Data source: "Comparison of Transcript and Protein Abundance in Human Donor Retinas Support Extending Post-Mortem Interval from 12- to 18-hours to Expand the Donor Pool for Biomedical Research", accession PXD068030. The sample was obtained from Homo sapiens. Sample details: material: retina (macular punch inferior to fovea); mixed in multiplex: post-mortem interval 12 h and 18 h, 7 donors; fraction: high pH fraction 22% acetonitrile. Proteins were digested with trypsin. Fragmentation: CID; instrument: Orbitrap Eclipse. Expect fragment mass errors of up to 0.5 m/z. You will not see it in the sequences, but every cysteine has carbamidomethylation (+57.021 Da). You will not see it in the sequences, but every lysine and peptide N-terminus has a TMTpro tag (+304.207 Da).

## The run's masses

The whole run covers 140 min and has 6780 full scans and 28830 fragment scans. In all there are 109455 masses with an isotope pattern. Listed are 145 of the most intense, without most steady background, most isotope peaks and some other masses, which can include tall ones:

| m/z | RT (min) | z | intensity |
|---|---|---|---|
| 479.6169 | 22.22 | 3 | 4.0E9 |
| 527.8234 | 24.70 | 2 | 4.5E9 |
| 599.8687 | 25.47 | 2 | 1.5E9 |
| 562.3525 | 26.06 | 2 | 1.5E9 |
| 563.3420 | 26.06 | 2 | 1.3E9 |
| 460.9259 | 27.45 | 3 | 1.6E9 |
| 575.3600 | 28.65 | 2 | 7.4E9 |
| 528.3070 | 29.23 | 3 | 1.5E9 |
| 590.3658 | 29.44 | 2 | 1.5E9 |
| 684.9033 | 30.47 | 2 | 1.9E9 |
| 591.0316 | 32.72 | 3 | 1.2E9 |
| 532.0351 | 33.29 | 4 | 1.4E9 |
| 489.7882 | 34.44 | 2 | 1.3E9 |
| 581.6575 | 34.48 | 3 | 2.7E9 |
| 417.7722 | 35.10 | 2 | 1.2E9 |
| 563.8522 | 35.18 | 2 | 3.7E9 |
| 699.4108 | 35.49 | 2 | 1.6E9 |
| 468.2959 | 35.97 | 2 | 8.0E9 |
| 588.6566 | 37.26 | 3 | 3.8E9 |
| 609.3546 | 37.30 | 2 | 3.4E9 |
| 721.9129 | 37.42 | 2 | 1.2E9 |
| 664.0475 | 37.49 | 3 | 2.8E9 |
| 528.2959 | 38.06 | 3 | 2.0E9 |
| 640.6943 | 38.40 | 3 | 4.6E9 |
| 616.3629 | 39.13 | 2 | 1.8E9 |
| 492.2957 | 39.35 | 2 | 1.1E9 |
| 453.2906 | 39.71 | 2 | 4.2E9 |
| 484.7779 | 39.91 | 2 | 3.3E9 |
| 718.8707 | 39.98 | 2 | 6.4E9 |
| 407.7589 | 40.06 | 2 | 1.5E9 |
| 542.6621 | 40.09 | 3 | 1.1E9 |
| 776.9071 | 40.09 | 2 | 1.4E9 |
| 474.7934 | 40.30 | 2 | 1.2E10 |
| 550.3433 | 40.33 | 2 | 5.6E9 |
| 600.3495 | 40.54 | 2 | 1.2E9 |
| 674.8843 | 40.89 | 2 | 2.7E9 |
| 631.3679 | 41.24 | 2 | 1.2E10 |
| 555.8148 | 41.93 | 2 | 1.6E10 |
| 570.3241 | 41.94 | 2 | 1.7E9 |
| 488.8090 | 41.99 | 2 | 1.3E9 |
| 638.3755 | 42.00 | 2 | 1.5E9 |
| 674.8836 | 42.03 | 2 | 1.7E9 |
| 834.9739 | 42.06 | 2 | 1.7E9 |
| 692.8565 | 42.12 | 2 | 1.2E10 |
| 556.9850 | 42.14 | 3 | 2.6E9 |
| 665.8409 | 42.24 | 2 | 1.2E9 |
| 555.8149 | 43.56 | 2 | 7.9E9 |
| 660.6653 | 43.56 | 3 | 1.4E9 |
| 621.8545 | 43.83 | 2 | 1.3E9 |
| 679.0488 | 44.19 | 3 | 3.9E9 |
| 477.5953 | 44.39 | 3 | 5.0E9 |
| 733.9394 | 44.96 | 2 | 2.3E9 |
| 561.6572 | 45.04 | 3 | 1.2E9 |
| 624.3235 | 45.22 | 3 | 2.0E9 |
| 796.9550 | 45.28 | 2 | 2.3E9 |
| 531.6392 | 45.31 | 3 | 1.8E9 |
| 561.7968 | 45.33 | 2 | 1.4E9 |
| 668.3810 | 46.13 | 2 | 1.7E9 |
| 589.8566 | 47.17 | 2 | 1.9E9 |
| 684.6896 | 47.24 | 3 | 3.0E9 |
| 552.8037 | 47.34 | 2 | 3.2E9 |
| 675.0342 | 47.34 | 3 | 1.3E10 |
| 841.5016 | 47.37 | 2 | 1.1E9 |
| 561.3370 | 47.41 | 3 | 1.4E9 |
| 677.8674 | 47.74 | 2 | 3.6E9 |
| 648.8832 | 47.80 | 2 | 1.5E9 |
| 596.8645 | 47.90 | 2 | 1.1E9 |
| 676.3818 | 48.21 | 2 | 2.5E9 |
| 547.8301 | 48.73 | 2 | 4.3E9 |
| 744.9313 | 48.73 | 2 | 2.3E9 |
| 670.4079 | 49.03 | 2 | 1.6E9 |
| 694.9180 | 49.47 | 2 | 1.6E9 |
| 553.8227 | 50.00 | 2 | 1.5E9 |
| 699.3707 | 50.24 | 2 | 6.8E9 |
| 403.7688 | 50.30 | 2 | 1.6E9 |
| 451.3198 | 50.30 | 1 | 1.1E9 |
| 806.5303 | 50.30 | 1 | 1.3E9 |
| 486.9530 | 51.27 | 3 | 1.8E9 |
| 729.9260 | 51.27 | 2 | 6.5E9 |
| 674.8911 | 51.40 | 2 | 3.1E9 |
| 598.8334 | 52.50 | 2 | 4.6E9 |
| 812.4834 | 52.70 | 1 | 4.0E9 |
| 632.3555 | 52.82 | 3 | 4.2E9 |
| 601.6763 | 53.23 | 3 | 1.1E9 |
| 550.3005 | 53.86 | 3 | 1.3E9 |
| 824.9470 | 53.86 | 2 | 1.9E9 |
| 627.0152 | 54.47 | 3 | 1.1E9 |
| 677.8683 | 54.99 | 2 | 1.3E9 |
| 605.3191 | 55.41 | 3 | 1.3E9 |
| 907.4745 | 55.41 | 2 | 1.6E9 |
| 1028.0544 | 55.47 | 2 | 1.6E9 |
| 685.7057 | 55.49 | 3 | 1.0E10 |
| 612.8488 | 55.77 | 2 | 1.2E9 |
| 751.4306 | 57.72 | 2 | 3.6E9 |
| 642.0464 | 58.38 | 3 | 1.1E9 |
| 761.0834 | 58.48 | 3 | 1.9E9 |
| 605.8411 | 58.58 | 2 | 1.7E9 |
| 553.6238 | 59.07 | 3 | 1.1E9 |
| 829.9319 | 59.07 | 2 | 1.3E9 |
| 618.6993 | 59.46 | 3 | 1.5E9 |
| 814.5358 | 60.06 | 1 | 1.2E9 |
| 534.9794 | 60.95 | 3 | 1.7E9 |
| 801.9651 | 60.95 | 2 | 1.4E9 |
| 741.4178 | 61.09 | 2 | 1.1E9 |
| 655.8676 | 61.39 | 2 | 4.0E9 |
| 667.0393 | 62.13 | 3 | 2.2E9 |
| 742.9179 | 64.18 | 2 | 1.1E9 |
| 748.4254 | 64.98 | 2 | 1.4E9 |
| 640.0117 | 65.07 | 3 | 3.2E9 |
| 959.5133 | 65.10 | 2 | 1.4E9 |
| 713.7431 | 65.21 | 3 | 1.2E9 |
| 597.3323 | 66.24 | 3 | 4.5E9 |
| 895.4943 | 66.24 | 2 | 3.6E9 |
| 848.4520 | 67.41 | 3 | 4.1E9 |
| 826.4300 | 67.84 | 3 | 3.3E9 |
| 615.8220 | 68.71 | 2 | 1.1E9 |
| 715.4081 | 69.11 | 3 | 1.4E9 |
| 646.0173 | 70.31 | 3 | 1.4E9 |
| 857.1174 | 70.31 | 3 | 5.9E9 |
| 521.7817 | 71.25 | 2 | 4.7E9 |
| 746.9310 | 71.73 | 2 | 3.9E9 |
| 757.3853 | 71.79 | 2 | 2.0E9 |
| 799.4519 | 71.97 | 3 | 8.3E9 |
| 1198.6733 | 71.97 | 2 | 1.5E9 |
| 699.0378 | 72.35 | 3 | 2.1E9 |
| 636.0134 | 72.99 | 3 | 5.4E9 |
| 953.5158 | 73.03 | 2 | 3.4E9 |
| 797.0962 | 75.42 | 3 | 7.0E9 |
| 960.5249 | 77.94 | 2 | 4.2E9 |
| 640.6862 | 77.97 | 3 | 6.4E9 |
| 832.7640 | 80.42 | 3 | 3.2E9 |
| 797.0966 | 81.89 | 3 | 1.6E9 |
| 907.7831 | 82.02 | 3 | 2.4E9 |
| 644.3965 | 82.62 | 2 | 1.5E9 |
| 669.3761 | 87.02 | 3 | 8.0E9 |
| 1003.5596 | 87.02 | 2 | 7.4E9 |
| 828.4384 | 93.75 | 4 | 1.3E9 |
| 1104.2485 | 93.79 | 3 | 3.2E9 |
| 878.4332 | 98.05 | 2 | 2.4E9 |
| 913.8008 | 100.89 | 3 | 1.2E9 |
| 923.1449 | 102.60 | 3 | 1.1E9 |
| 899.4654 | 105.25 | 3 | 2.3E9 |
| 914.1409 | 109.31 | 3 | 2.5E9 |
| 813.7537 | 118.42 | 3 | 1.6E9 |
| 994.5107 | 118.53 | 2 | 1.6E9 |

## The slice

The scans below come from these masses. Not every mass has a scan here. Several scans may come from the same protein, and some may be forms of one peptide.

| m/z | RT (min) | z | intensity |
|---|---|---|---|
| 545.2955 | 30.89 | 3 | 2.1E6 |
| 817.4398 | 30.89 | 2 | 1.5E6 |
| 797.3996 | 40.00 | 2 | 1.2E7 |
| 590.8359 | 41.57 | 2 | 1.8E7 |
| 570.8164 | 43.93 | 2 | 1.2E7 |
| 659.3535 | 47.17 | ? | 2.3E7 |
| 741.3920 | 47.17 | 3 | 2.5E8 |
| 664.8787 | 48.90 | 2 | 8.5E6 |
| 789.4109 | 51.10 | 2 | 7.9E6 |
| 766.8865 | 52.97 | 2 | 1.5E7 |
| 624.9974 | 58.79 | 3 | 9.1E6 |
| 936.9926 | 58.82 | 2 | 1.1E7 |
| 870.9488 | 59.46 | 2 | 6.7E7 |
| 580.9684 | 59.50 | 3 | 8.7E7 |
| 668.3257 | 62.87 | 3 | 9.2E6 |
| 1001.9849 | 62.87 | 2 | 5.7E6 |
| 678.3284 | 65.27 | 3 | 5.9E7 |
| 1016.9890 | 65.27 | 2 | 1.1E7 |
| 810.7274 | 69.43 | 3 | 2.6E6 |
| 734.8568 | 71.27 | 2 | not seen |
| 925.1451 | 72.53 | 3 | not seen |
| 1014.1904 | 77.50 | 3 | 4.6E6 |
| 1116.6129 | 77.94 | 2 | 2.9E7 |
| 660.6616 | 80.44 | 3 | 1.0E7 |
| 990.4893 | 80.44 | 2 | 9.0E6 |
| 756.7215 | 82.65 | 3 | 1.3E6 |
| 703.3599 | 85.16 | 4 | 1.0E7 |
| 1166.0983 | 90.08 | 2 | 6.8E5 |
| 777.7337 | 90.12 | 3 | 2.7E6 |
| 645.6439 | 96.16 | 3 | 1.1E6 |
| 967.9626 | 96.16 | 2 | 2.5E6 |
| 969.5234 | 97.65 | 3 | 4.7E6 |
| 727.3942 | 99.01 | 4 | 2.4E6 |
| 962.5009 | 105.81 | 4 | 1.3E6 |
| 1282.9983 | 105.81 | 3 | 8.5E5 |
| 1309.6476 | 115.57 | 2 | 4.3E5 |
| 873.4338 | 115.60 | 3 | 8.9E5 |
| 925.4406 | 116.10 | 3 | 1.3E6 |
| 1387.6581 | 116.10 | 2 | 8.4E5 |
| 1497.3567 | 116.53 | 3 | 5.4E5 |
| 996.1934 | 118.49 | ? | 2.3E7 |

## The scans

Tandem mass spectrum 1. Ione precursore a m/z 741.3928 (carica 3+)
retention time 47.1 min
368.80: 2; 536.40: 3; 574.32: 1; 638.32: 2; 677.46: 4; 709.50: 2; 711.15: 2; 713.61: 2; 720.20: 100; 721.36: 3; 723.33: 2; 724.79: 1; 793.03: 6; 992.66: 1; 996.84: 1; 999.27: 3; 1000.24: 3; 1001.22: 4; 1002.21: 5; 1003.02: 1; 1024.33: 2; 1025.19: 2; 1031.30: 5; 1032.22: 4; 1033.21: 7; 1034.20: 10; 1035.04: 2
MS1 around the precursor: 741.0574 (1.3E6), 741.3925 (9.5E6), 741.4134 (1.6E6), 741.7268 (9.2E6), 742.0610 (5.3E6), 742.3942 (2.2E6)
Assignment: AM(+15.99)DTLGIEYGDKER
Match confidence: probable, 90%
Interpreted peaks:
* 368.80 = y3++
* 536.40 = y6++
* 638.32 = b3
* 793.03 = y11++

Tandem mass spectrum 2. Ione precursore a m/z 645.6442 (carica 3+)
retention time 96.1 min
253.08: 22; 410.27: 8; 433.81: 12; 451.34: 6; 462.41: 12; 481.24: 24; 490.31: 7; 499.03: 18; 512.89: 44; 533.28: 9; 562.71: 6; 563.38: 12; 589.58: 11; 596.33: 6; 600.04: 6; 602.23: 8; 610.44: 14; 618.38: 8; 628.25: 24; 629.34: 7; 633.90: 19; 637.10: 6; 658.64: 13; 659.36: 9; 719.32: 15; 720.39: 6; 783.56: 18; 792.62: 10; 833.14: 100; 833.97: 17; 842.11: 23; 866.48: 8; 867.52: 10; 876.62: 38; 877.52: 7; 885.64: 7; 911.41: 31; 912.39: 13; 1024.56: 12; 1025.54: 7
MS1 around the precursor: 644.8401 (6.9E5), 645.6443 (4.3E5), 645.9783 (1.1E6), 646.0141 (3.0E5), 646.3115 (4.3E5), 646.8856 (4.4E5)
Assignment: DIWFGTPEGEFVSM(+15.99)
Match confidence: secure, 99%
Interpreted peaks:
* 253.08 = y2
* 433.81 = b4++
* 462.41 = b5++
* 481.24 = y4-H2O
* 512.89 = b6++
* 533.28 = b2
* 628.25 = y5
* 629.34 = y5 isotope
* 719.32 = b3 or b10++
* 783.56 = b11-H2O++
* 792.62 = b11++
* 833.14 = b12-H2O++
* 842.11 = b12++
* 866.48 = b4
* 876.62 = b13-H2O++
* 885.64 = b13++
* 911.41 = y8
* 912.39 = y8 isotope
* 1024.56 = b6
* 1025.54 = b6 isotope

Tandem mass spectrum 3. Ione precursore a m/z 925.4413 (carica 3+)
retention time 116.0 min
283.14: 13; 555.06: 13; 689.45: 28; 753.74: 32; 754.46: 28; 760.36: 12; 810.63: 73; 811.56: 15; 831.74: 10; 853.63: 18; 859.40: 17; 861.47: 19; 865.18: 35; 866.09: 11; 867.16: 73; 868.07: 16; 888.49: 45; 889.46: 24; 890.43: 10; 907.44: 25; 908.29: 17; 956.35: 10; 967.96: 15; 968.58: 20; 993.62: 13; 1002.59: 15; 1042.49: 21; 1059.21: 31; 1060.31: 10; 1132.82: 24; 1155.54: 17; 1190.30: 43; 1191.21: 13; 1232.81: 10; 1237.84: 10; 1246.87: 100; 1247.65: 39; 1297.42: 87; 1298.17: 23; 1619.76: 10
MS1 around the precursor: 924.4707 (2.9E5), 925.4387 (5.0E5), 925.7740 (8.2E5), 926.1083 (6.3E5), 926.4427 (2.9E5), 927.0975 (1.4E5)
Assignment: FYCLPDNYEIIDSSLEDITY
Match confidence: probable, 90%
Interpreted peaks:
* 283.14 = y2
* 689.45 = b8++
* 753.74 = y6 or b9++
* 810.63 = b10++
* 867.16 = b11++
* 888.49 = b4
* 889.46 = b4 isotope
* 967.96 = b13++
* 1002.59 = b14-H2O++
* 1042.49 = y9
* 1059.21 = b15-H2O++
* 1132.82 = b16++
* 1155.54 = y10
* 1190.30 = b17++
* 1237.84 = b18-H2O++
* 1246.87 = b18++
* 1297.42 = b19++
* 1619.76 = b10

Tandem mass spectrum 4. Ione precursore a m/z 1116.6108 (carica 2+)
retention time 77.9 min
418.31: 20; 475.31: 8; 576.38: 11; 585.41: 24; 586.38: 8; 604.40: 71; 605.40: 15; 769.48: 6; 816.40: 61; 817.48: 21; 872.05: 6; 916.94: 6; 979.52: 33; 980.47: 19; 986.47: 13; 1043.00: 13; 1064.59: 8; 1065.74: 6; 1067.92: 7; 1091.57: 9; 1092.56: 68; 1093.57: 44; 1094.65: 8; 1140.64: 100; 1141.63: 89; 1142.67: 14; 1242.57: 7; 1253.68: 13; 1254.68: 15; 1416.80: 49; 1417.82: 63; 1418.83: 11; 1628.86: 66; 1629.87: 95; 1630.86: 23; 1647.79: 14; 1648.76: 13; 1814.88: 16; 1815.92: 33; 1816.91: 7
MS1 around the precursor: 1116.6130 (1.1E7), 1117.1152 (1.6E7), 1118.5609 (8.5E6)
Assignment: LGEPDYIPSQQDILLAR
Match confidence: probable, 90%
Interpreted peaks:
* 418.31 = b1
* 475.31 = b2
* 576.38 = a3
* 585.41 = y5
* 604.40 = b3
* 605.40 = b3 isotope
* 816.40 = b5
* 817.48 = b5 isotope
* 979.52 = b6
* 980.47 = b6 isotope
* 1064.59 = a7
* 1092.56 = b7
* 1093.57 = b7 isotope
* 1140.64 = y10
* 1141.63 = y10 isotope
* 1253.68 = y11
* 1416.80 = y12
* 1628.86 = y14
* 1629.87 = b12-H2O
* 1630.86 = b12-H2O isotope
* 1647.79 = b12
* 1648.76 = b12 isotope
* 1814.88 = y16

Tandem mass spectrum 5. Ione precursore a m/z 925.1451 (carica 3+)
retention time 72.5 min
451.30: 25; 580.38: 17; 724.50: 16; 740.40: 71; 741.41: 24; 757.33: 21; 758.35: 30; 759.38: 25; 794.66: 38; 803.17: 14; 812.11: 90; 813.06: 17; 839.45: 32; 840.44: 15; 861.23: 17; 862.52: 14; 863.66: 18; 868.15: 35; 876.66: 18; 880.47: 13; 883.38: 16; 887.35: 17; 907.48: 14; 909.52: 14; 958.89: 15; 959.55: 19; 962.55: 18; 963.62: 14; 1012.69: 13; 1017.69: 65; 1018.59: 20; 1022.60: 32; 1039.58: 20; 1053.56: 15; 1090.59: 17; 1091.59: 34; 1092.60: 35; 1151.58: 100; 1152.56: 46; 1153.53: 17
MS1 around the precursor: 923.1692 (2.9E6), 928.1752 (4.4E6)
Assignment: MTAN(+0.98)SVLEPGNSEVSLVCEK
Match confidence: favoured, 80%
Interpreted peaks:
* 451.30 = y1
* 580.38 = y2
* 740.40 = y3
* 741.41 = y3 isotope
* 812.11 = y12++
* 839.45 = y4
* 840.44 = y4 isotope
* 868.15 = b14++
* 876.66 = y13++
* 909.52 = b6
* 1017.69 = b17++
* 1022.60 = b7
* 1039.58 = y6
* 1151.58 = b8
* 1152.56 = b8 isotope

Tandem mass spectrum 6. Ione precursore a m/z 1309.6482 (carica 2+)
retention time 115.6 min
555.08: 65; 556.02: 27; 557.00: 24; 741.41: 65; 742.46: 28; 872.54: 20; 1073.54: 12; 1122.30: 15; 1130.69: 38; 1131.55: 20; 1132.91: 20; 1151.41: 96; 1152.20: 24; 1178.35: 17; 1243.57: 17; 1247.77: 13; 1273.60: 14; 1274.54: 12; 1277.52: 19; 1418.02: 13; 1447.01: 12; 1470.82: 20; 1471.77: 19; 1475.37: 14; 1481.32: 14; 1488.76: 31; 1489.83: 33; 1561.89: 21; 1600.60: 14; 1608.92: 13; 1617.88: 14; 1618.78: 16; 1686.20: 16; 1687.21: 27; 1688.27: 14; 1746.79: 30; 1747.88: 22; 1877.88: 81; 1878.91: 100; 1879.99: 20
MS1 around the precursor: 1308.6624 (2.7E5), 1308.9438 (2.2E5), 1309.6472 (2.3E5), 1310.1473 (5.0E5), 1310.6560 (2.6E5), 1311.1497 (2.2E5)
Assignment: DIETFYNTSIEEMPLNVADL
Match confidence: probable, 90%
Interpreted peaks:
* 741.41 = y7
* 742.46 = y7 isotope
* 872.54 = y8
* 1073.54 = b6
* 1130.69 = y10
* 1131.55 = y10 isotope
* 1243.57 = y11
* 1470.82 = b10-H2O
* 1488.76 = b10
* 1489.83 = b10 isotope
* 1617.88 = b11
* 1618.78 = b11 isotope
* 1746.79 = b12
* 1747.88 = b12 isotope
* 1877.88 = b13
* 1878.91 = b13 isotope

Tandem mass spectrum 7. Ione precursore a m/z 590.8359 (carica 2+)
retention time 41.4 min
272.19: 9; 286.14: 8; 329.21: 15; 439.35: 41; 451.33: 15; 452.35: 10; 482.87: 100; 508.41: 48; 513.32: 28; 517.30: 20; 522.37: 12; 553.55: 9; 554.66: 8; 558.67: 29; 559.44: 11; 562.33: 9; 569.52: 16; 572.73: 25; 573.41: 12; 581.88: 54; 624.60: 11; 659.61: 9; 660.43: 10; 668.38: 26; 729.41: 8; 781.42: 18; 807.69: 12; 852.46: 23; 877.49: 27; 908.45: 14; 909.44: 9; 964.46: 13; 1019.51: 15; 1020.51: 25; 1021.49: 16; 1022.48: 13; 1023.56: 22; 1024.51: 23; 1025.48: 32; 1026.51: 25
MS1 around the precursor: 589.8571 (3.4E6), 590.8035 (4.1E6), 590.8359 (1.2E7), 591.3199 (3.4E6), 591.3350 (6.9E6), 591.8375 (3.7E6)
Assignment: unidentified

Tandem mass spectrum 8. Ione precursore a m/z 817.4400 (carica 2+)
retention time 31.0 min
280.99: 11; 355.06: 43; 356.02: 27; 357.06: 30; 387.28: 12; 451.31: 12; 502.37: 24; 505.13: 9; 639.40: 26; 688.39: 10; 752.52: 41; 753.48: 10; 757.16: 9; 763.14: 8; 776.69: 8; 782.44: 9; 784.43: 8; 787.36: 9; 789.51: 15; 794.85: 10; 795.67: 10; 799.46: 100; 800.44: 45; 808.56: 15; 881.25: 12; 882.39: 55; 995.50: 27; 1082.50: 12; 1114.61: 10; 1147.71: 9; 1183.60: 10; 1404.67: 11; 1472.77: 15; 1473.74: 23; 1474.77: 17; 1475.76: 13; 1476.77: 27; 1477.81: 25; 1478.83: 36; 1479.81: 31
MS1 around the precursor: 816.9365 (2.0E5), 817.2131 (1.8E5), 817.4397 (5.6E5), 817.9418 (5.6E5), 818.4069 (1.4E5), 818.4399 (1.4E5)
Assignment: SQCSDISTK
Match confidence: secure, 99%
Interpreted peaks:
* 451.31 = y1
* 502.37 = b2-H2O
* 639.40 = y3
* 752.52 = y4
* 753.48 = y4 isotope
* 808.56 = precursor-H2O++
* 882.39 = b5
* 995.50 = b6
* 1082.50 = b7
* 1114.61 = y7
* 1183.60 = b8

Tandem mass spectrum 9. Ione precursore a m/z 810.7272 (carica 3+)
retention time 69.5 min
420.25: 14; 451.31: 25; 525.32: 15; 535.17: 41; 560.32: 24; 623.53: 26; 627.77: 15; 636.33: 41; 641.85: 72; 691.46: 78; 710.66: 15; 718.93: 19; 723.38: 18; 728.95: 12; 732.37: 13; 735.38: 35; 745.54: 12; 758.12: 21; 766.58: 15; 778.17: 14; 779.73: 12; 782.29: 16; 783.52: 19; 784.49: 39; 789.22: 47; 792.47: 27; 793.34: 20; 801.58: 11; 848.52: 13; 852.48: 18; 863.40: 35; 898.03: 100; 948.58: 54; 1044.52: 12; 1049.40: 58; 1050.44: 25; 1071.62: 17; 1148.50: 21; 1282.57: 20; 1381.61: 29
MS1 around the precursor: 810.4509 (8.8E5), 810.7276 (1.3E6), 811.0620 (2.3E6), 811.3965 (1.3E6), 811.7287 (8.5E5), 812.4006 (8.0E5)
Assignment: QIAN(+0.98)SQDGYVWQVTDMNR
Match confidence: uncertain, 45%
Runners-up: Q(+0.98)IANSQDGYVWQVTDMNR, uncertain, 40%
Interpreted peaks (top candidate):
* 420.25 = y3
* 525.32 = y8++
* 535.17 = y4
* 560.32 = b8++
* 636.33 = y5
* 641.85 = b9++
* 691.46 = b10++
* 732.37 = b4
* 735.38 = y6
* 784.49 = b11++
* 848.52 = b12++
* 863.40 = y7
* 898.03 = b13++
* 948.58 = b14++
* 1044.52 = b7-H2O
* 1049.40 = y8
* 1050.44 = y8 isotope
* 1071.62 = b16++
* 1148.50 = y9
* 1282.57 = b9
* 1381.61 = b10

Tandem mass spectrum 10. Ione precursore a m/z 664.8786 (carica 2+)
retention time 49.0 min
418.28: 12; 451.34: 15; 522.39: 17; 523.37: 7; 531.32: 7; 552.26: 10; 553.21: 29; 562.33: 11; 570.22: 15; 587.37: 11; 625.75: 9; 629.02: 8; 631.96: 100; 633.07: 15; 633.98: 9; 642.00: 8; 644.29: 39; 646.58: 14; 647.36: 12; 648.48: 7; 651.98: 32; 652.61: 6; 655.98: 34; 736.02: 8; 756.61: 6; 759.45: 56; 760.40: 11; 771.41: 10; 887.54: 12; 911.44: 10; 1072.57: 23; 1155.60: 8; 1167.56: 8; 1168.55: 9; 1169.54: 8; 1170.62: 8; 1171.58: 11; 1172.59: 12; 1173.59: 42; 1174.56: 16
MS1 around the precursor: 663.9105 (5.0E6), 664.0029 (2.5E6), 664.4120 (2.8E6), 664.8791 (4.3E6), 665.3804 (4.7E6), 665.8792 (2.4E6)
Assignment: ILLDQGQTH
Match confidence: secure, 99%
Interpreted peaks:
* 418.28 = b1
* 531.32 = b2
* 552.26 = y5-H2O
* 553.21 = y5-NH3
* 570.22 = y5
* 644.29 = b3
* 655.98 = precursor-H2O++
* 759.45 = b4
* 760.40 = b4 isotope
* 887.54 = b5
* 911.44 = y8
* 1072.57 = b7
* 1155.60 = b8-H2O
* 1173.59 = b8
* 1174.56 = b8 isotope

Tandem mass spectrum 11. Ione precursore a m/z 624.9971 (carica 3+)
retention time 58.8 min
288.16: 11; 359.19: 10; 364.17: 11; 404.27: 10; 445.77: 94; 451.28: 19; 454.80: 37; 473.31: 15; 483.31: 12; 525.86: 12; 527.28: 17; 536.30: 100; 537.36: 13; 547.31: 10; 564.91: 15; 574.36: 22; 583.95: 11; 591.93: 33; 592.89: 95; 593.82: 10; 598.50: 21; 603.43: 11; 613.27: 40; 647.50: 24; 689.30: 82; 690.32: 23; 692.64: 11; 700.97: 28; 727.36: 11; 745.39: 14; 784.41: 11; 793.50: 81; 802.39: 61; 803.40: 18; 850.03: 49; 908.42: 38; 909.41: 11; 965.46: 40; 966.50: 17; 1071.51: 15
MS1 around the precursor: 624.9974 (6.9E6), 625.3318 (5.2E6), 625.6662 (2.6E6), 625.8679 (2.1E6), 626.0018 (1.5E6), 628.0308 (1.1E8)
Assignment: QGGPTYYIDTNALR
Match confidence: secure, 99%
Interpreted peaks:
* 288.16 = y2
* 359.19 = y3
* 454.80 = b6++
* 473.31 = y4
* 483.31 = y8++
* 527.28 = b7-H2O++
* 536.30 = b7++
* 547.31 = b3
* 564.91 = y9++
* 574.36 = y5
* 583.95 = b8-H2O++
* 592.89 = b8++
* 689.30 = y6
* 690.32 = y6 isotope
* 692.64 = y12++
* 700.97 = b10++
* 727.36 = b5-H2O
* 745.39 = b5
* 784.41 = b12-H2O++ or y7-H2O
* 793.50 = b12++
* 802.39 = y7
* 803.40 = y7 isotope
* 850.03 = b13++
* 908.42 = b6
* 909.41 = b6 isotope
* 965.46 = y8
* 966.50 = y8 isotope
* 1071.51 = b7

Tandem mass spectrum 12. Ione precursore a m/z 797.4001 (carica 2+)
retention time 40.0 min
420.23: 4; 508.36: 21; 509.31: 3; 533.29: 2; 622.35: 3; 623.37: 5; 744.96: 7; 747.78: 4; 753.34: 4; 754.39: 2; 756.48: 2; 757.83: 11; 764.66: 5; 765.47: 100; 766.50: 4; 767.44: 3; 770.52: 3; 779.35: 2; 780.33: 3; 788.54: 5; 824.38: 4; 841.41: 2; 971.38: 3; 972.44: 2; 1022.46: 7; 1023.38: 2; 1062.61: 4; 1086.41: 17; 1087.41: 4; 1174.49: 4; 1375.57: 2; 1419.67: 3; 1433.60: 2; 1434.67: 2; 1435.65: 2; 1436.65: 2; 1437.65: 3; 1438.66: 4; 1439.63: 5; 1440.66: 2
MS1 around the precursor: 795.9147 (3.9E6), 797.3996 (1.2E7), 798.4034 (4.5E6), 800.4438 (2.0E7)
Assignment: DAMMAM(+15.99)N(+0.98)GK
Match confidence: secure, 99%
Interpreted peaks:
* 420.23 = b1
* 508.36 = y2
* 509.31 = y2 isotope
* 622.35 = b3
* 623.37 = y3
* 770.52 = y4
* 788.54 = precursor-H2O++
* 841.41 = y5
* 971.38 = b6
* 1086.41 = b7
* 1087.41 = b7 isotope
* 1174.49 = y8

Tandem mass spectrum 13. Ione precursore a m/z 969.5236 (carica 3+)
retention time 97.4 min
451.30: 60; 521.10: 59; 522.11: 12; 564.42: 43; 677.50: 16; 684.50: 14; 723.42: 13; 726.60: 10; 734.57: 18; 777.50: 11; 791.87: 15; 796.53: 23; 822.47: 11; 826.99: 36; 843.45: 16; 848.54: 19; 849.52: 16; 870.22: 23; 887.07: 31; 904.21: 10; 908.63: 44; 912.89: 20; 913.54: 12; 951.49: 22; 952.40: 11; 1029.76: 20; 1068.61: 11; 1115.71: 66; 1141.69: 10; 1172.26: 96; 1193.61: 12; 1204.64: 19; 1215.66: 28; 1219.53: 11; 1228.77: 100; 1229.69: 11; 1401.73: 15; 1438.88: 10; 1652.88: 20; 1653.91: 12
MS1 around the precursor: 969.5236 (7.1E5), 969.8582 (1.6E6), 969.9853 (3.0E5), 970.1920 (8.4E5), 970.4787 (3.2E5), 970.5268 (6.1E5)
Assignment: IIN(+0.98)DDQSLYADVYLEDGLIK
Match confidence: favoured, 75%
Runners-up: IINDDQ(+0.98)SLYADVYLEDGLIK, outside chance, 15%
Interpreted peaks (top candidate):
* 451.30 = y1
* 564.42 = y2
* 677.50 = y3
* 684.50 = b9++
* 734.57 = y4
* 777.50 = b11++
* 826.99 = b12++
* 843.45 = y12-NH3++ or y12-H2O++
* 848.54 = a5
* 849.52 = y5
* 908.63 = y13++ or b13++
* 1029.76 = b15++
* 1115.71 = b17++
* 1172.26 = b18++
* 1204.64 = b8
* 1228.77 = b19++
* 1438.88 = b10
* 1652.88 = b12
* 1653.91 = b12 isotope

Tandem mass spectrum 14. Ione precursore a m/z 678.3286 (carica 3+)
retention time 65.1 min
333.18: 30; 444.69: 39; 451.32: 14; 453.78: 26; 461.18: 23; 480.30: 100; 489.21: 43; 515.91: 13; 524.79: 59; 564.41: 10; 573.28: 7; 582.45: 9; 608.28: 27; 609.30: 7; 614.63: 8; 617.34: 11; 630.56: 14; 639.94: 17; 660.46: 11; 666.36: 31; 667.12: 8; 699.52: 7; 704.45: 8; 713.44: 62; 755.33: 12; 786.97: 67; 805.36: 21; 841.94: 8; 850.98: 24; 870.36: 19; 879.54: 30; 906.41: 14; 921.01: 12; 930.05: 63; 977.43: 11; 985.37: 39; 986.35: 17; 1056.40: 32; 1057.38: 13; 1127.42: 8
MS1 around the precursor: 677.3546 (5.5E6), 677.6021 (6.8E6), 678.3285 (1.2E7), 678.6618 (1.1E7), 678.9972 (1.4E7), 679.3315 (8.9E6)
Assignment: PSQGMTAADDFFQGTR
Match confidence: secure, 99%
Interpreted peaks:
* 333.18 = y3
* 453.78 = b6++
* 461.18 = y4
* 489.21 = b2
* 515.91 = b8-H2O++
* 524.79 = b8++
* 564.41 = y10++
* 573.28 = b9-H2O++
* 582.45 = b9++
* 608.28 = y5
* 609.30 = y5 isotope
* 614.63 = y11++
* 617.34 = b3
* 639.94 = b10++
* 704.45 = b11-H2O++
* 713.44 = b11++
* 755.33 = y6
* 786.97 = b12++
* 805.36 = b5
* 841.94 = b13-H2O++
* 850.98 = b13++
* 870.36 = y7
* 879.54 = b14++
* 906.41 = b6
* 921.01 = b15-H2O++
* 930.05 = b15++
* 977.43 = b7
* 985.37 = y8
* 986.35 = y8 isotope
* 1056.40 = y9
* 1057.38 = y9 isotope
* 1127.42 = y10

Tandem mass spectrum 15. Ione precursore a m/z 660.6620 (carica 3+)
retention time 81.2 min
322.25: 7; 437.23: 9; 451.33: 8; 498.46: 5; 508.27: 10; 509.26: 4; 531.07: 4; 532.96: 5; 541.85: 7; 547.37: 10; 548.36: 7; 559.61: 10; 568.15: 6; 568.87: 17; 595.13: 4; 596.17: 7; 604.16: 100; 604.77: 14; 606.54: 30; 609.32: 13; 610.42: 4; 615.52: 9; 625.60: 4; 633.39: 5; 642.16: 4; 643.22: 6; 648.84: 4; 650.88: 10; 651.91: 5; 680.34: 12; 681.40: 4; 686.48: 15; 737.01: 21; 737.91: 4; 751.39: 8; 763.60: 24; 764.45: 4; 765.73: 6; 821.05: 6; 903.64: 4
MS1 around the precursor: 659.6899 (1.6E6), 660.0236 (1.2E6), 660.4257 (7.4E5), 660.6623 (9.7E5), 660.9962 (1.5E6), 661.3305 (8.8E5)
Assignment: SITEMESFAATADFR
Match confidence: secure, 99%
Interpreted peaks:
* 322.25 = y2
* 437.23 = y3
* 508.27 = y4
* 509.26 = y4 isotope
* 541.85 = b7++
* 606.54 = b8-H2O++ or b3
* 609.32 = y5
* 610.42 = y5 isotope
* 615.52 = b8++
* 650.88 = b9++
* 680.34 = y6
* 681.40 = y6 isotope
* 686.48 = b10++
* 737.01 = b11++
* 751.39 = y7
* 763.60 = b12-H2O++
* 821.05 = b13-H2O++
* 903.64 = b14++

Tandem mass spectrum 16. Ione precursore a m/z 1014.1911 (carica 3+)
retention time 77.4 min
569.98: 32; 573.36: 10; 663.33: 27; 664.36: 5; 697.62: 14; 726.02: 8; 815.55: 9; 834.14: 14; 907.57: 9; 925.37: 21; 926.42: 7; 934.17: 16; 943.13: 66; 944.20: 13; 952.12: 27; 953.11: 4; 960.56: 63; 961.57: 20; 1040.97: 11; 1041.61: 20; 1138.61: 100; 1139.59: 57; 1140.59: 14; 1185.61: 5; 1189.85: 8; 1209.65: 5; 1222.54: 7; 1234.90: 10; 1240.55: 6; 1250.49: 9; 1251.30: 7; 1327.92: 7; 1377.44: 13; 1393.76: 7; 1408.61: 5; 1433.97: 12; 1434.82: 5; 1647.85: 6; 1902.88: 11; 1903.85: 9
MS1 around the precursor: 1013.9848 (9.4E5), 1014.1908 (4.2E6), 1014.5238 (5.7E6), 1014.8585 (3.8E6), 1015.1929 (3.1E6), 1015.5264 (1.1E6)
Assignment: AGTEPSLPQGSSSSGPSAPPEEIWVLR
Match confidence: probable, 90%
Interpreted peaks:
* 569.98 = y9++
* 573.36 = y4
* 663.33 = b4
* 664.36 = b4 isotope
* 697.62 = y12++
* 726.02 = y13++
* 815.55 = y6
* 907.57 = b17-H2O++
* 943.13 = b18-H2O++
* 952.12 = b18++
* 960.56 = b7
* 961.57 = b7 isotope
* 1040.97 = y20++
* 1041.61 = y8
* 1138.61 = y9
* 1139.59 = y9 isotope
* 1185.61 = b9
* 1189.85 = y23++
* 1209.65 = y10
* 1234.90 = b23++
* 1327.92 = b24++
* 1377.44 = b25++
* 1393.76 = y12
* 1433.97 = b26++
* 1647.85 = b15
* 1902.88 = b18
* 1903.85 = b18 isotope

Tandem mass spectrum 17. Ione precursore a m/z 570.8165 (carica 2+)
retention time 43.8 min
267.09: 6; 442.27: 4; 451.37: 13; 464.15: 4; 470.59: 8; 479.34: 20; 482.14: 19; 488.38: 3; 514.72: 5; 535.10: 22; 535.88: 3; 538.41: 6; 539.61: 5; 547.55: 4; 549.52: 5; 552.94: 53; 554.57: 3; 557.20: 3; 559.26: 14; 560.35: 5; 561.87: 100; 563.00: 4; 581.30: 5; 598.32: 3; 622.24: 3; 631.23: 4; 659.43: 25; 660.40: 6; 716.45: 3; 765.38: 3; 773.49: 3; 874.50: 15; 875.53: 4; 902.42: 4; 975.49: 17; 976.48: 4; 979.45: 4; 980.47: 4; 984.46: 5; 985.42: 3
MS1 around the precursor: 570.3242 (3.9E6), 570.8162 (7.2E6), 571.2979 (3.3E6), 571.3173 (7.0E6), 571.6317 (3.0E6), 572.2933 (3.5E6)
Assignment: AALVGGTTM(+15.99)
Match confidence: secure, 99%
Interpreted peaks:
* 267.09 = y2
* 464.15 = y5-H2O
* 482.14 = y5
* 560.35 = b3
* 561.87 = precursor-H2O++
* 581.30 = y6
* 659.43 = b4
* 660.40 = b4 isotope
* 716.45 = b5
* 765.38 = y8
* 773.49 = b6
* 874.50 = b7
* 875.53 = b7 isotope
* 975.49 = b8
* 976.48 = b8 isotope

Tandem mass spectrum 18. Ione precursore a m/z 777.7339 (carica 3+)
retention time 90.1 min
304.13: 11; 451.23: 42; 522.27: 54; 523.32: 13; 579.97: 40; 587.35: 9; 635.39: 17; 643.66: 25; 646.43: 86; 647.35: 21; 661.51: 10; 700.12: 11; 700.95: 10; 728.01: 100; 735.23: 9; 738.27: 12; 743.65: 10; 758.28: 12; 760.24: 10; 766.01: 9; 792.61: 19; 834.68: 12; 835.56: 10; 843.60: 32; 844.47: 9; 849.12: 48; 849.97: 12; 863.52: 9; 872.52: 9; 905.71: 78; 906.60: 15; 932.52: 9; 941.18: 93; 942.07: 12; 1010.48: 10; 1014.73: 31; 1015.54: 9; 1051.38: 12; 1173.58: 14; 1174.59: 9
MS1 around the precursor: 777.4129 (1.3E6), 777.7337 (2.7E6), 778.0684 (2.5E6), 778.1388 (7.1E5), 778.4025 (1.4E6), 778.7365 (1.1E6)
Assignment: ELVPESQAYM(+15.99)DLLAFER
Match confidence: secure, 99%
Interpreted peaks:
* 304.13 = y2
* 451.23 = y3
* 522.27 = y4
* 523.32 = y4 isotope
* 579.97 = b8++
* 587.35 = y9++
* 635.39 = y5
* 646.43 = b3
* 647.35 = b3 isotope
* 661.51 = b9++
* 735.23 = b10++
* 792.61 = b11++
* 843.60 = y14++
* 849.12 = b12++
* 863.52 = y7
* 872.52 = b5
* 905.71 = b13++
* 941.18 = b14++
* 1010.48 = y8
* 1014.73 = b15++
* 1173.58 = y9
* 1174.59 = y9 isotope

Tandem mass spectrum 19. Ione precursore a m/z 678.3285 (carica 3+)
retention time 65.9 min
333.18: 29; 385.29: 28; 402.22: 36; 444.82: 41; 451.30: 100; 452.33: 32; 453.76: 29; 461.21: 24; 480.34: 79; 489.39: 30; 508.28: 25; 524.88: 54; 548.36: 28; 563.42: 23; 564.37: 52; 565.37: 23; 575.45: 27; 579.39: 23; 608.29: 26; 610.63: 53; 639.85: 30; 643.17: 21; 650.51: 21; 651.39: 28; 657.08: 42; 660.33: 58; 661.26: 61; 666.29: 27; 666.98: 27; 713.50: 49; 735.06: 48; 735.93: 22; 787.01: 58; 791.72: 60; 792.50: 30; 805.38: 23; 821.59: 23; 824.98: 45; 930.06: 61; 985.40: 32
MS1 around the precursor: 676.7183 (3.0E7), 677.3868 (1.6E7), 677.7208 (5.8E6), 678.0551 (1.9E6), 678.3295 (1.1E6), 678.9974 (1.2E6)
The same precursor as scan 14. The peaks in common include that scan's b11++, b12++, b15++, y3, y4, y5, y8 and y10++.
Assignment: PSQGMTAADDFFQGTR
Match confidence: secure, 99%
Interpreted peaks:
* 333.18 = y3
* 402.22 = b1
* 461.21 = y4
* 489.39 = b2 or b7++
* 524.88 = b8++
* 564.37 = y10++
* 608.29 = y5
* 639.85 = b10++
* 713.50 = b11++
* 787.01 = b12++
* 805.38 = b5
* 930.06 = b15++
* 985.40 = y8

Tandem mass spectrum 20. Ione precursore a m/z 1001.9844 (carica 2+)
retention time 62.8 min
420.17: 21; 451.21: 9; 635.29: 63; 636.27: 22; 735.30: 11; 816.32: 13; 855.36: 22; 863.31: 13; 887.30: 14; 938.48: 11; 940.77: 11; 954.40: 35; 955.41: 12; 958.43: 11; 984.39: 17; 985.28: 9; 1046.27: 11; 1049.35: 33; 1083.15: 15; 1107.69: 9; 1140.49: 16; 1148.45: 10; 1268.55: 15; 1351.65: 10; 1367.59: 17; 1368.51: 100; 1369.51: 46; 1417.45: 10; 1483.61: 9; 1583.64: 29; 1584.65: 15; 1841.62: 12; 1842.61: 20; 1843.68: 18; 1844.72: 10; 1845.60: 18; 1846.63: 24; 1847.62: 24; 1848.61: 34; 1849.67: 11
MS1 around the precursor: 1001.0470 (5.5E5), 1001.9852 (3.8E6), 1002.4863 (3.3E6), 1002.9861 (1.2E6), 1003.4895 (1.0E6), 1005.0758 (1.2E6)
Assignment: SQDGYVWQVTDMNR
Match confidence: secure, 99%
Interpreted peaks:
* 420.17 = y3
* 635.29 = b3
* 735.30 = y6
* 855.36 = b5
* 863.31 = y7
* 954.40 = b6
* 955.41 = b6 isotope
* 1049.35 = y8
* 1140.49 = b7
* 1148.45 = y9
* 1268.55 = b8
* 1367.59 = b9
* 1368.51 = y11
* 1369.51 = y11 isotope
* 1483.61 = y12
* 1583.64 = b11
* 1584.65 = b11 isotope

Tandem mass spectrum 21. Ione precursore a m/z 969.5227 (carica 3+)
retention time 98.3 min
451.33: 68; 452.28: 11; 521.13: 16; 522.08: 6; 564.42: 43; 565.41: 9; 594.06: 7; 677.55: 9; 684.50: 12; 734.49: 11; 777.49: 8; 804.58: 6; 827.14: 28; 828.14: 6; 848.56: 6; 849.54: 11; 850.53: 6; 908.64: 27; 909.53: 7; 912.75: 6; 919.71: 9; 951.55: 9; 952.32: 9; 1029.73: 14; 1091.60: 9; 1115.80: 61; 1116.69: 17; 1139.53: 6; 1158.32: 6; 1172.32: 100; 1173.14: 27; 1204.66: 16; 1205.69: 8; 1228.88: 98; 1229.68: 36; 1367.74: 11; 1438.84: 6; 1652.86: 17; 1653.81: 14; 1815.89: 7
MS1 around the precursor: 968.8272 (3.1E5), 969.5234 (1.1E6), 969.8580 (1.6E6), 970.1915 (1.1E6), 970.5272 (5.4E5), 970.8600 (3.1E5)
Assignment: IIN(+0.98)DDQSLYADVYLEDGLIK
Match confidence: favoured, 75%
Runners-up: IINDDQ(+0.98)SLYADVYLEDGLIK, outside chance, 15%
Interpreted peaks (top candidate):
* 451.33 = y1
* 452.28 = y1 isotope
* 564.42 = y2
* 565.41 = y2 isotope
* 677.55 = y3
* 684.50 = b9++
* 734.49 = y4
* 777.49 = b11++
* 827.14 = b12++
* 848.56 = a5
* 849.54 = y5
* 850.53 = y5 isotope
* 908.64 = y13++ or b13++
* 1029.73 = b15++
* 1091.60 = b7 or y7
* 1115.80 = b17++
* 1172.32 = b18++
* 1204.66 = b8
* 1205.69 = b8 isotope
* 1228.88 = b19++
* 1367.74 = b9
* 1438.84 = b10
* 1652.86 = b12
* 1653.81 = b12 isotope
* 1815.89 = b13

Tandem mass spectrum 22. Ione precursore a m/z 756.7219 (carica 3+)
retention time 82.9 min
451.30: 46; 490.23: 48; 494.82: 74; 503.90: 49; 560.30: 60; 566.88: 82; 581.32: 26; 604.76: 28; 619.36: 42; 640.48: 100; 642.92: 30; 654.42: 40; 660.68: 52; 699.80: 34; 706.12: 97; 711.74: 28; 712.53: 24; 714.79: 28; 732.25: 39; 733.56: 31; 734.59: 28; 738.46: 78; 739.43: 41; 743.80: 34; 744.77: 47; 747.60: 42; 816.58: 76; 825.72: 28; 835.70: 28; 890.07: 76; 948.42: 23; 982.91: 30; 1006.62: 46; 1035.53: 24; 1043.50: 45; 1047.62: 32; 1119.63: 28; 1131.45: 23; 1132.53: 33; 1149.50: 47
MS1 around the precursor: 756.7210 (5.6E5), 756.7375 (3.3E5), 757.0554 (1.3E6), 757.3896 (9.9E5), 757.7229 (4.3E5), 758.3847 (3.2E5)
Assignment: LVCESLINSDTLEWER
Match confidence: probable, 90%
Interpreted peaks:
* 490.23 = y3
* 619.36 = y4
* 660.68 = b9++
* 732.25 = y5 or y12++
* 825.72 = b12++
* 890.07 = b13++
* 948.42 = y7
* 982.91 = b14++
* 1006.62 = b6
* 1035.53 = y8
* 1047.62 = b15++
* 1119.63 = b7
* 1131.45 = y9-H2O
* 1149.50 = y9

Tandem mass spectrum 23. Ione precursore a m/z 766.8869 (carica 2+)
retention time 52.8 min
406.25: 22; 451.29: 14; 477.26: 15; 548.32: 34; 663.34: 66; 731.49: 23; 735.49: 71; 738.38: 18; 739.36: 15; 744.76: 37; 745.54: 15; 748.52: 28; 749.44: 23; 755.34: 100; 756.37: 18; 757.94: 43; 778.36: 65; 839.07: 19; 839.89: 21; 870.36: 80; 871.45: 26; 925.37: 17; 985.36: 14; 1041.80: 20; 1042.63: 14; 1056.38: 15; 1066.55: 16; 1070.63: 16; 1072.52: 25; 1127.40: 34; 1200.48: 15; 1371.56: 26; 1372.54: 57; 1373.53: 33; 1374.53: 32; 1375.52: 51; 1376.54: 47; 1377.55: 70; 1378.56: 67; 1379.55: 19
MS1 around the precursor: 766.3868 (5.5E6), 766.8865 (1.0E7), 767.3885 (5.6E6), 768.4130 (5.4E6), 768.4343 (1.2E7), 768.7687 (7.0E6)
Relative to scan 14, this peptide measures about 500.20 Da lighter. Recurring here: scan 14's y6, y7, y8, y9 and y10. Moved by the same mass: that scan's b6 to 406.25 (b1 here), b7 to 477.26 (b2 here).
Assignment: TAADDFFQGTR
Match confidence: secure, 99%
Interpreted peaks:
* 406.25 = b1
* 477.26 = b2
* 548.32 = b3
* 663.34 = b4
* 738.38 = y6-NH3
* 755.34 = y6
* 756.37 = y6 isotope
* 757.94 = precursor-H2O++
* 778.36 = b5
* 870.36 = y7
* 871.45 = y7 isotope
* 925.37 = b6
* 985.36 = y8
* 1056.38 = y9
* 1072.52 = b7
* 1127.40 = y10
* 1200.48 = b8

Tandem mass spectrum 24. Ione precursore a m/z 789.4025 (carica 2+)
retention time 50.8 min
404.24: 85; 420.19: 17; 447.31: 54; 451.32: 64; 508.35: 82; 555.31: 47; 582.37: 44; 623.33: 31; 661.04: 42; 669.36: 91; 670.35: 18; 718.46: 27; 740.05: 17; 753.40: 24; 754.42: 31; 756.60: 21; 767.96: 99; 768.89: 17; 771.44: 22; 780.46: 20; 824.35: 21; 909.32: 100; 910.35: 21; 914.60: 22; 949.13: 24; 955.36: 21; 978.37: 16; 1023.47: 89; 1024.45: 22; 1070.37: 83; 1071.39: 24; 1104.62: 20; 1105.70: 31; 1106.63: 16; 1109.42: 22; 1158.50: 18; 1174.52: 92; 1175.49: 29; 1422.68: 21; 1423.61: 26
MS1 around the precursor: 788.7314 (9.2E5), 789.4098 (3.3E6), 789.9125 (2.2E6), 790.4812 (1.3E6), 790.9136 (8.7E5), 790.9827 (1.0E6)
Compared with scan 12, this peptide measures about 16.00 Da lighter. Shared peaks include scan 12's b1, y2 and y3. Moved by the same mass: that scan's b6 to 955.36, b7 to 1070.37, y4 to 754.42, y8 to 1158.50.
Assignment: DAMMAMN(+0.98)GK
Match confidence: secure, 98%
Interpreted peaks:
* 420.19 = b1
* 451.32 = y1
* 508.35 = y2
* 623.33 = y3
* 753.40 = b4
* 754.42 = y4
* 780.46 = precursor-H2O++
* 824.35 = b5
* 955.36 = b6
* 1070.37 = b7
* 1071.39 = b7 isotope
* 1109.42 = b8-H2O
* 1158.50 = y8

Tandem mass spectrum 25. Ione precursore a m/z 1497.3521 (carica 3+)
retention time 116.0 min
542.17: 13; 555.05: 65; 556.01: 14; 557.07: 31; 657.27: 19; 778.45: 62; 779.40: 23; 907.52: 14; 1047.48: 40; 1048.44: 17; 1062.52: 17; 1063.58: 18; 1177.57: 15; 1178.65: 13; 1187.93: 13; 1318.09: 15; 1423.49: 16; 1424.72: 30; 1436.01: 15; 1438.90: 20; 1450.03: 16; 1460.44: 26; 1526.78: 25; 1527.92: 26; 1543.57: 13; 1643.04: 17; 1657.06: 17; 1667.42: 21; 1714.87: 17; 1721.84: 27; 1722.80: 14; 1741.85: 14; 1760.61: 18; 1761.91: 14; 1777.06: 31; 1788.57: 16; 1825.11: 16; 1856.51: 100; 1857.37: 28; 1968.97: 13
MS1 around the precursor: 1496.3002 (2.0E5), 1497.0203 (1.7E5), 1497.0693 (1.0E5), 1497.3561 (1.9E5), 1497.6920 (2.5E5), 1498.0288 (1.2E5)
Assignment: SRDN(+0.98)GPDGM(+15.99)EPEGVIESNWNEIVDSFDDMNLSESLLR at M+2
Match confidence: uncertain, 45%
Interpreted peaks:
* 778.45 = b4
* 779.40 = b4 isotope
* 1047.48 = b7
* 1048.44 = b7 isotope
* 1062.52 = y9
* 1177.57 = y10
* 1178.65 = y10 isotope
* 1187.93 = b19-H2O++ or b19-NH3++
* 1318.09 = b21++
* 1526.78 = y13
* 1527.92 = y13 isotope

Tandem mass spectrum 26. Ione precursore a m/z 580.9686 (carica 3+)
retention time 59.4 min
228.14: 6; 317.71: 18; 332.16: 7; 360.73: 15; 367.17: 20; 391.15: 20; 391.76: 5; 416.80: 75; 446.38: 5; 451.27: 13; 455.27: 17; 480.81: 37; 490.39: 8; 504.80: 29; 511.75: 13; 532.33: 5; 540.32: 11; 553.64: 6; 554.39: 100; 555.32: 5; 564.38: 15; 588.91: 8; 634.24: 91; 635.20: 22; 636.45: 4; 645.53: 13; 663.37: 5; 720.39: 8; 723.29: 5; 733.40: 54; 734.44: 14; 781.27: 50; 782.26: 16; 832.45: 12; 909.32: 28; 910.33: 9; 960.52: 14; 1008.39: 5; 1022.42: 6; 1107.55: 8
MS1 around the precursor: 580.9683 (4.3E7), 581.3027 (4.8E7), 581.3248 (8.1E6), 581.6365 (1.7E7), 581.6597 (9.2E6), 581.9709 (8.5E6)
Assignment: SEIVVQFPCSDR
Match confidence: secure, 99%
Interpreted peaks:
* 317.71 = y5++ or b3++
* 367.17 = b4++
* 391.15 = y6++
* 416.80 = b5++
* 446.38 = y7-H2O++
* 455.27 = y7++
* 480.81 = b6++
* 504.80 = y8++
* 554.39 = y9++ or b7++
* 634.24 = y5
* 635.20 = y5 isotope
* 733.40 = b4
* 734.44 = b4 isotope
* 781.27 = y6
* 782.26 = y6 isotope
* 832.45 = b5
* 909.32 = y7
* 910.33 = y7 isotope
* 960.52 = b6
* 1008.39 = y8

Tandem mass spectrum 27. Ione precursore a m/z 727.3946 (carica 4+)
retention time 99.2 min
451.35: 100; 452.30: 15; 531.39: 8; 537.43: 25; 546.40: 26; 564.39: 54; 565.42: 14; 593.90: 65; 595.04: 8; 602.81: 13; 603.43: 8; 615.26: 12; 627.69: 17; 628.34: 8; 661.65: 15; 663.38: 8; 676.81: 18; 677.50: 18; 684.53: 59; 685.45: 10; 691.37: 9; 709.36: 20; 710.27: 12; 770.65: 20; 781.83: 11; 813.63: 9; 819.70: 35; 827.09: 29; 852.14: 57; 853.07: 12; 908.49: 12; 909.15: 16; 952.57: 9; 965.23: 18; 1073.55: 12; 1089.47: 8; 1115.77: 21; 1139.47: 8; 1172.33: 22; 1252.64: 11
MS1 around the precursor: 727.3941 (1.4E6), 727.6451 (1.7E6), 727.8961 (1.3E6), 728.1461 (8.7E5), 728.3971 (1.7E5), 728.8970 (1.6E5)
Assignment: IIN(+0.98)DDQSLYADVYLEDGLIK
Match confidence: favoured, 65%
Runners-up: IINDDQ(+0.98)SLYADVYLEDGLIK, outside chance, 10%
Interpreted peaks (top candidate):
* 451.35 = y1
* 452.30 = y1 isotope
* 531.39 = b2
* 564.39 = y2
* 565.42 = y2 isotope
* 677.50 = y3
* 684.53 = b9++
* 770.65 = y11++
* 827.09 = b12++
* 852.14 = y12++
* 908.49 = y13++ or b13++
* 965.23 = b14++
* 1073.55 = y16++ or b7-H2O
* 1115.77 = b17++
* 1172.33 = b18++

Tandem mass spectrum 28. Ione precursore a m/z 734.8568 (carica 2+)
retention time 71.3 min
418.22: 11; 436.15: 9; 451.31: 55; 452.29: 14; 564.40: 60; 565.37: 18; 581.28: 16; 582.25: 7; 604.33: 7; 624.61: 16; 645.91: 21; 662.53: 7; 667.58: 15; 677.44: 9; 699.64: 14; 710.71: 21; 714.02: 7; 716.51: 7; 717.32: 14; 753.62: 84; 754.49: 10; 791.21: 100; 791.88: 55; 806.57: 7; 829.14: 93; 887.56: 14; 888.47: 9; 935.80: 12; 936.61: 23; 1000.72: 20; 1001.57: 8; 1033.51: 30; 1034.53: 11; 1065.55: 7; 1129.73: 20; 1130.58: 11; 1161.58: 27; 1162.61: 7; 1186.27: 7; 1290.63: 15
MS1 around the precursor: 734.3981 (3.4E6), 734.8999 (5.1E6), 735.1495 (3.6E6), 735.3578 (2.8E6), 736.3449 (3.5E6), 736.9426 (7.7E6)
Assignment: LWGDSGIQEC
Match confidence: secure, 99%
Interpreted peaks:
* 418.22 = b1
* 436.15 = y3
* 604.33 = b2
* 791.21 = y7-NH3
* 1033.51 = b7
* 1034.53 = b7 isotope
* 1161.58 = b8
* 1162.61 = b8 isotope
* 1290.63 = b9

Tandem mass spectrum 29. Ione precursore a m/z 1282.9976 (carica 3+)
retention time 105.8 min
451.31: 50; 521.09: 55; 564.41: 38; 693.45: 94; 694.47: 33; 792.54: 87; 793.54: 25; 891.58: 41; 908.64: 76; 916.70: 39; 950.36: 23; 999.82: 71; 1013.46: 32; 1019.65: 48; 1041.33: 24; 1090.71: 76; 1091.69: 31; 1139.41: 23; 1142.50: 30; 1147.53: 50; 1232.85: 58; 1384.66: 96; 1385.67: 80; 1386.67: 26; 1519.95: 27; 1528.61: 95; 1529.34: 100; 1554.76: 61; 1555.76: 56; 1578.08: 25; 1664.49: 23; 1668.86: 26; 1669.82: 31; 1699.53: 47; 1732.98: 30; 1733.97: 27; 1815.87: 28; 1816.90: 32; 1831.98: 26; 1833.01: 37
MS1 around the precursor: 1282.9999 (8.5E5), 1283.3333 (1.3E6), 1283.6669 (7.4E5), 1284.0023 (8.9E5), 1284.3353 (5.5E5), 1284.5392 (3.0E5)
Assignment: SYEDDVEELGLNFTVVNNDLGEAQVVELK
Match confidence: secure, 99%
Interpreted peaks:
* 451.31 = y1
* 564.41 = y2
* 693.45 = y3
* 694.47 = y3 isotope
* 792.54 = y4
* 793.54 = y4 isotope
* 891.58 = y5
* 916.70 = y14++
* 950.36 = b14-H2O++ or b14-NH3++
* 1013.46 = b6
* 1019.65 = y6
* 1090.71 = y7
* 1091.69 = y7 isotope
* 1142.50 = b7
* 1147.53 = y18++
* 1384.66 = b9
* 1385.67 = b9 isotope
* 1528.61 = b25++
* 1554.76 = b11
* 1555.76 = b11 isotope
* 1578.08 = b26++
* 1668.86 = b12
* 1669.82 = b12 isotope
* 1732.98 = y13
* 1733.97 = y13 isotope
* 1815.87 = b13
* 1816.90 = b13 isotope
* 1831.98 = y14

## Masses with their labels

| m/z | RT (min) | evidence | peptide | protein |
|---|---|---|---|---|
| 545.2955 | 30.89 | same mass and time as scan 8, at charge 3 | SQCSDISTK | RO60 |
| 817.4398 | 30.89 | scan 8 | SQCSDISTK | RO60 |
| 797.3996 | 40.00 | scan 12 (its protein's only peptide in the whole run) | DAMMAM(+15.99)N(+0.98)GK | CIRBP (rests on one peptide) |
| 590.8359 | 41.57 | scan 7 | unknown | - |
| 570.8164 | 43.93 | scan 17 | AALVGGTTM(+15.99) | CRMP1 (or a close relative) |
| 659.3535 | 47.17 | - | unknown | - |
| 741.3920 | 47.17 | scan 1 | AM(+15.99)DTLGIEYGDKER | GNAO1 |
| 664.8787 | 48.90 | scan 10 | ILLDQGQTH | NDRG2 |
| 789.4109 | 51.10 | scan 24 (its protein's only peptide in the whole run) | DAMMAMN(+0.98)GK | CIRBP (rests on one peptide) |
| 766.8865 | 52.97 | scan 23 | TAADDFFQGTR | CRMP1 |
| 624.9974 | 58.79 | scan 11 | QGGPTYYIDTNALR | ACTL6A |
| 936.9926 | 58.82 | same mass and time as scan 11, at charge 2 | QGGPTYYIDTNALR | ACTL6A |
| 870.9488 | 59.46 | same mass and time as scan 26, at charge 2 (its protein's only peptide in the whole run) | SEIVVQFPCSDR | RPE65 (rests on one peptide) |
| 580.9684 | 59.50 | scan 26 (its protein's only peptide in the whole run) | SEIVVQFPCSDR | RPE65 (rests on one peptide) |
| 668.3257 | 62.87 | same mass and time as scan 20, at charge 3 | SQDGYVWQVTDMNR | RO60 |
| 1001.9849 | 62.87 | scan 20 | SQDGYVWQVTDMNR | RO60 |
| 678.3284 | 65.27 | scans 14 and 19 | PSQGMTAADDFFQGTR | CRMP1 |
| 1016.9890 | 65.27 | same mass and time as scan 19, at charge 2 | PSQGMTAADDFFQGTR | CRMP1 |
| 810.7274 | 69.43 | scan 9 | QIAN(+0.98)SQDGYVWQVTDMNR (site uncertain) | RO60 |
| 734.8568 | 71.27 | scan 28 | LWGDSGIQEC | GNAO1 |
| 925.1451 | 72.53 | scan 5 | MTAN(+0.98)SVLEPGNSEVSLVCEK (uncertain) | RO60, if the peptide is right |
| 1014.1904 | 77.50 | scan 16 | AGTEPSLPQGSSSSGPSAPPEEIWVLR | CASKIN1 |
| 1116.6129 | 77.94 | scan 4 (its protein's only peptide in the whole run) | LGEPDYIPSQQDILLAR | GNA13 (rests on one peptide) |
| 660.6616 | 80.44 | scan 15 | SITEMESFAATADFR | RALA |
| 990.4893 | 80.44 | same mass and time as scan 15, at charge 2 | SITEMESFAATADFR | RALA |
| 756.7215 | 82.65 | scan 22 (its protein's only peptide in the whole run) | LVCESLINSDTLEWER | MED23 (rests on one peptide) |
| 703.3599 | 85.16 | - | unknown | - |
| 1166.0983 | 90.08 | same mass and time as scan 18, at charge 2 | ELVPESQAYM(+15.99)DLLAFER | SMARCD1 (or a close relative) |
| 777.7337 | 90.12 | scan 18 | ELVPESQAYM(+15.99)DLLAFER | SMARCD1 (or a close relative) |
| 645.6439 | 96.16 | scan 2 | DIWFGTPEGEFVSM(+15.99) | MDH1 |
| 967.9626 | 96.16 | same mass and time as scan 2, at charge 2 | DIWFGTPEGEFVSM(+15.99) | MDH1 |
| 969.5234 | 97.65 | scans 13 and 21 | IIN(+0.98)DDQSLYADVYLEDGLIK (site uncertain) | CRMP1 |
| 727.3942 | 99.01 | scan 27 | IIN(+0.98)DDQSLYADVYLEDGLIK (uncertain) | CRMP1, if the peptide is right |
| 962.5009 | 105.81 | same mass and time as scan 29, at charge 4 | SYEDDVEELGLNFTVVNNDLGEAQVVELK | UBE3C |
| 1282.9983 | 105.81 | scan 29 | SYEDDVEELGLNFTVVNNDLGEAQVVELK | UBE3C |
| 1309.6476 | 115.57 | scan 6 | DIETFYNTSIEEMPLNVADL | EIF4A1 |
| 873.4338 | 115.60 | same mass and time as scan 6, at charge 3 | DIETFYNTSIEEMPLNVADL | EIF4A1 |
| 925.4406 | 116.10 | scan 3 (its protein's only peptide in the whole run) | FYCLPDNYEIIDSSLEDITY | USP39 (rests on one peptide) |
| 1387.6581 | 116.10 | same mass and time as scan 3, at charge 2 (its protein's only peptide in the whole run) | FYCLPDNYEIIDSSLEDITY | USP39 (rests on one peptide) |
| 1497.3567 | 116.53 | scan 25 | SRDN(+0.98)GPDGM(+15.99)EPEGVIESNWNEIVDSFDDMNLSESLLR at M+2 (only a guess) | EIF4A1, if the peptide is right |
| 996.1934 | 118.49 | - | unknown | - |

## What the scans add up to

- Scans 1 and 28: 2 peptides of Guanine nucleotide-binding protein G(o) subunit alpha (GNAO1, P09471). These scans cover residues 87-100 and 131-140 of its 354 residues.
- Scans 8, 9 and 20: 3 peptides of RNA-binding protein RO60 (RO60, P10155). These scans cover residues 15-32 and 100-108 of its 538 residues. Scan 5 may belong here too.
- Scans 13, 14, 17, 19, 21 and 23: 4 peptides of Dihydropyrimidinase-related protein 1 (CRMP1, Q14194). These scans cover residues 24-43 and 79-103 of its 572 residues. 1 of the peptides could also come from a close relative. Scan 27 may belong here too.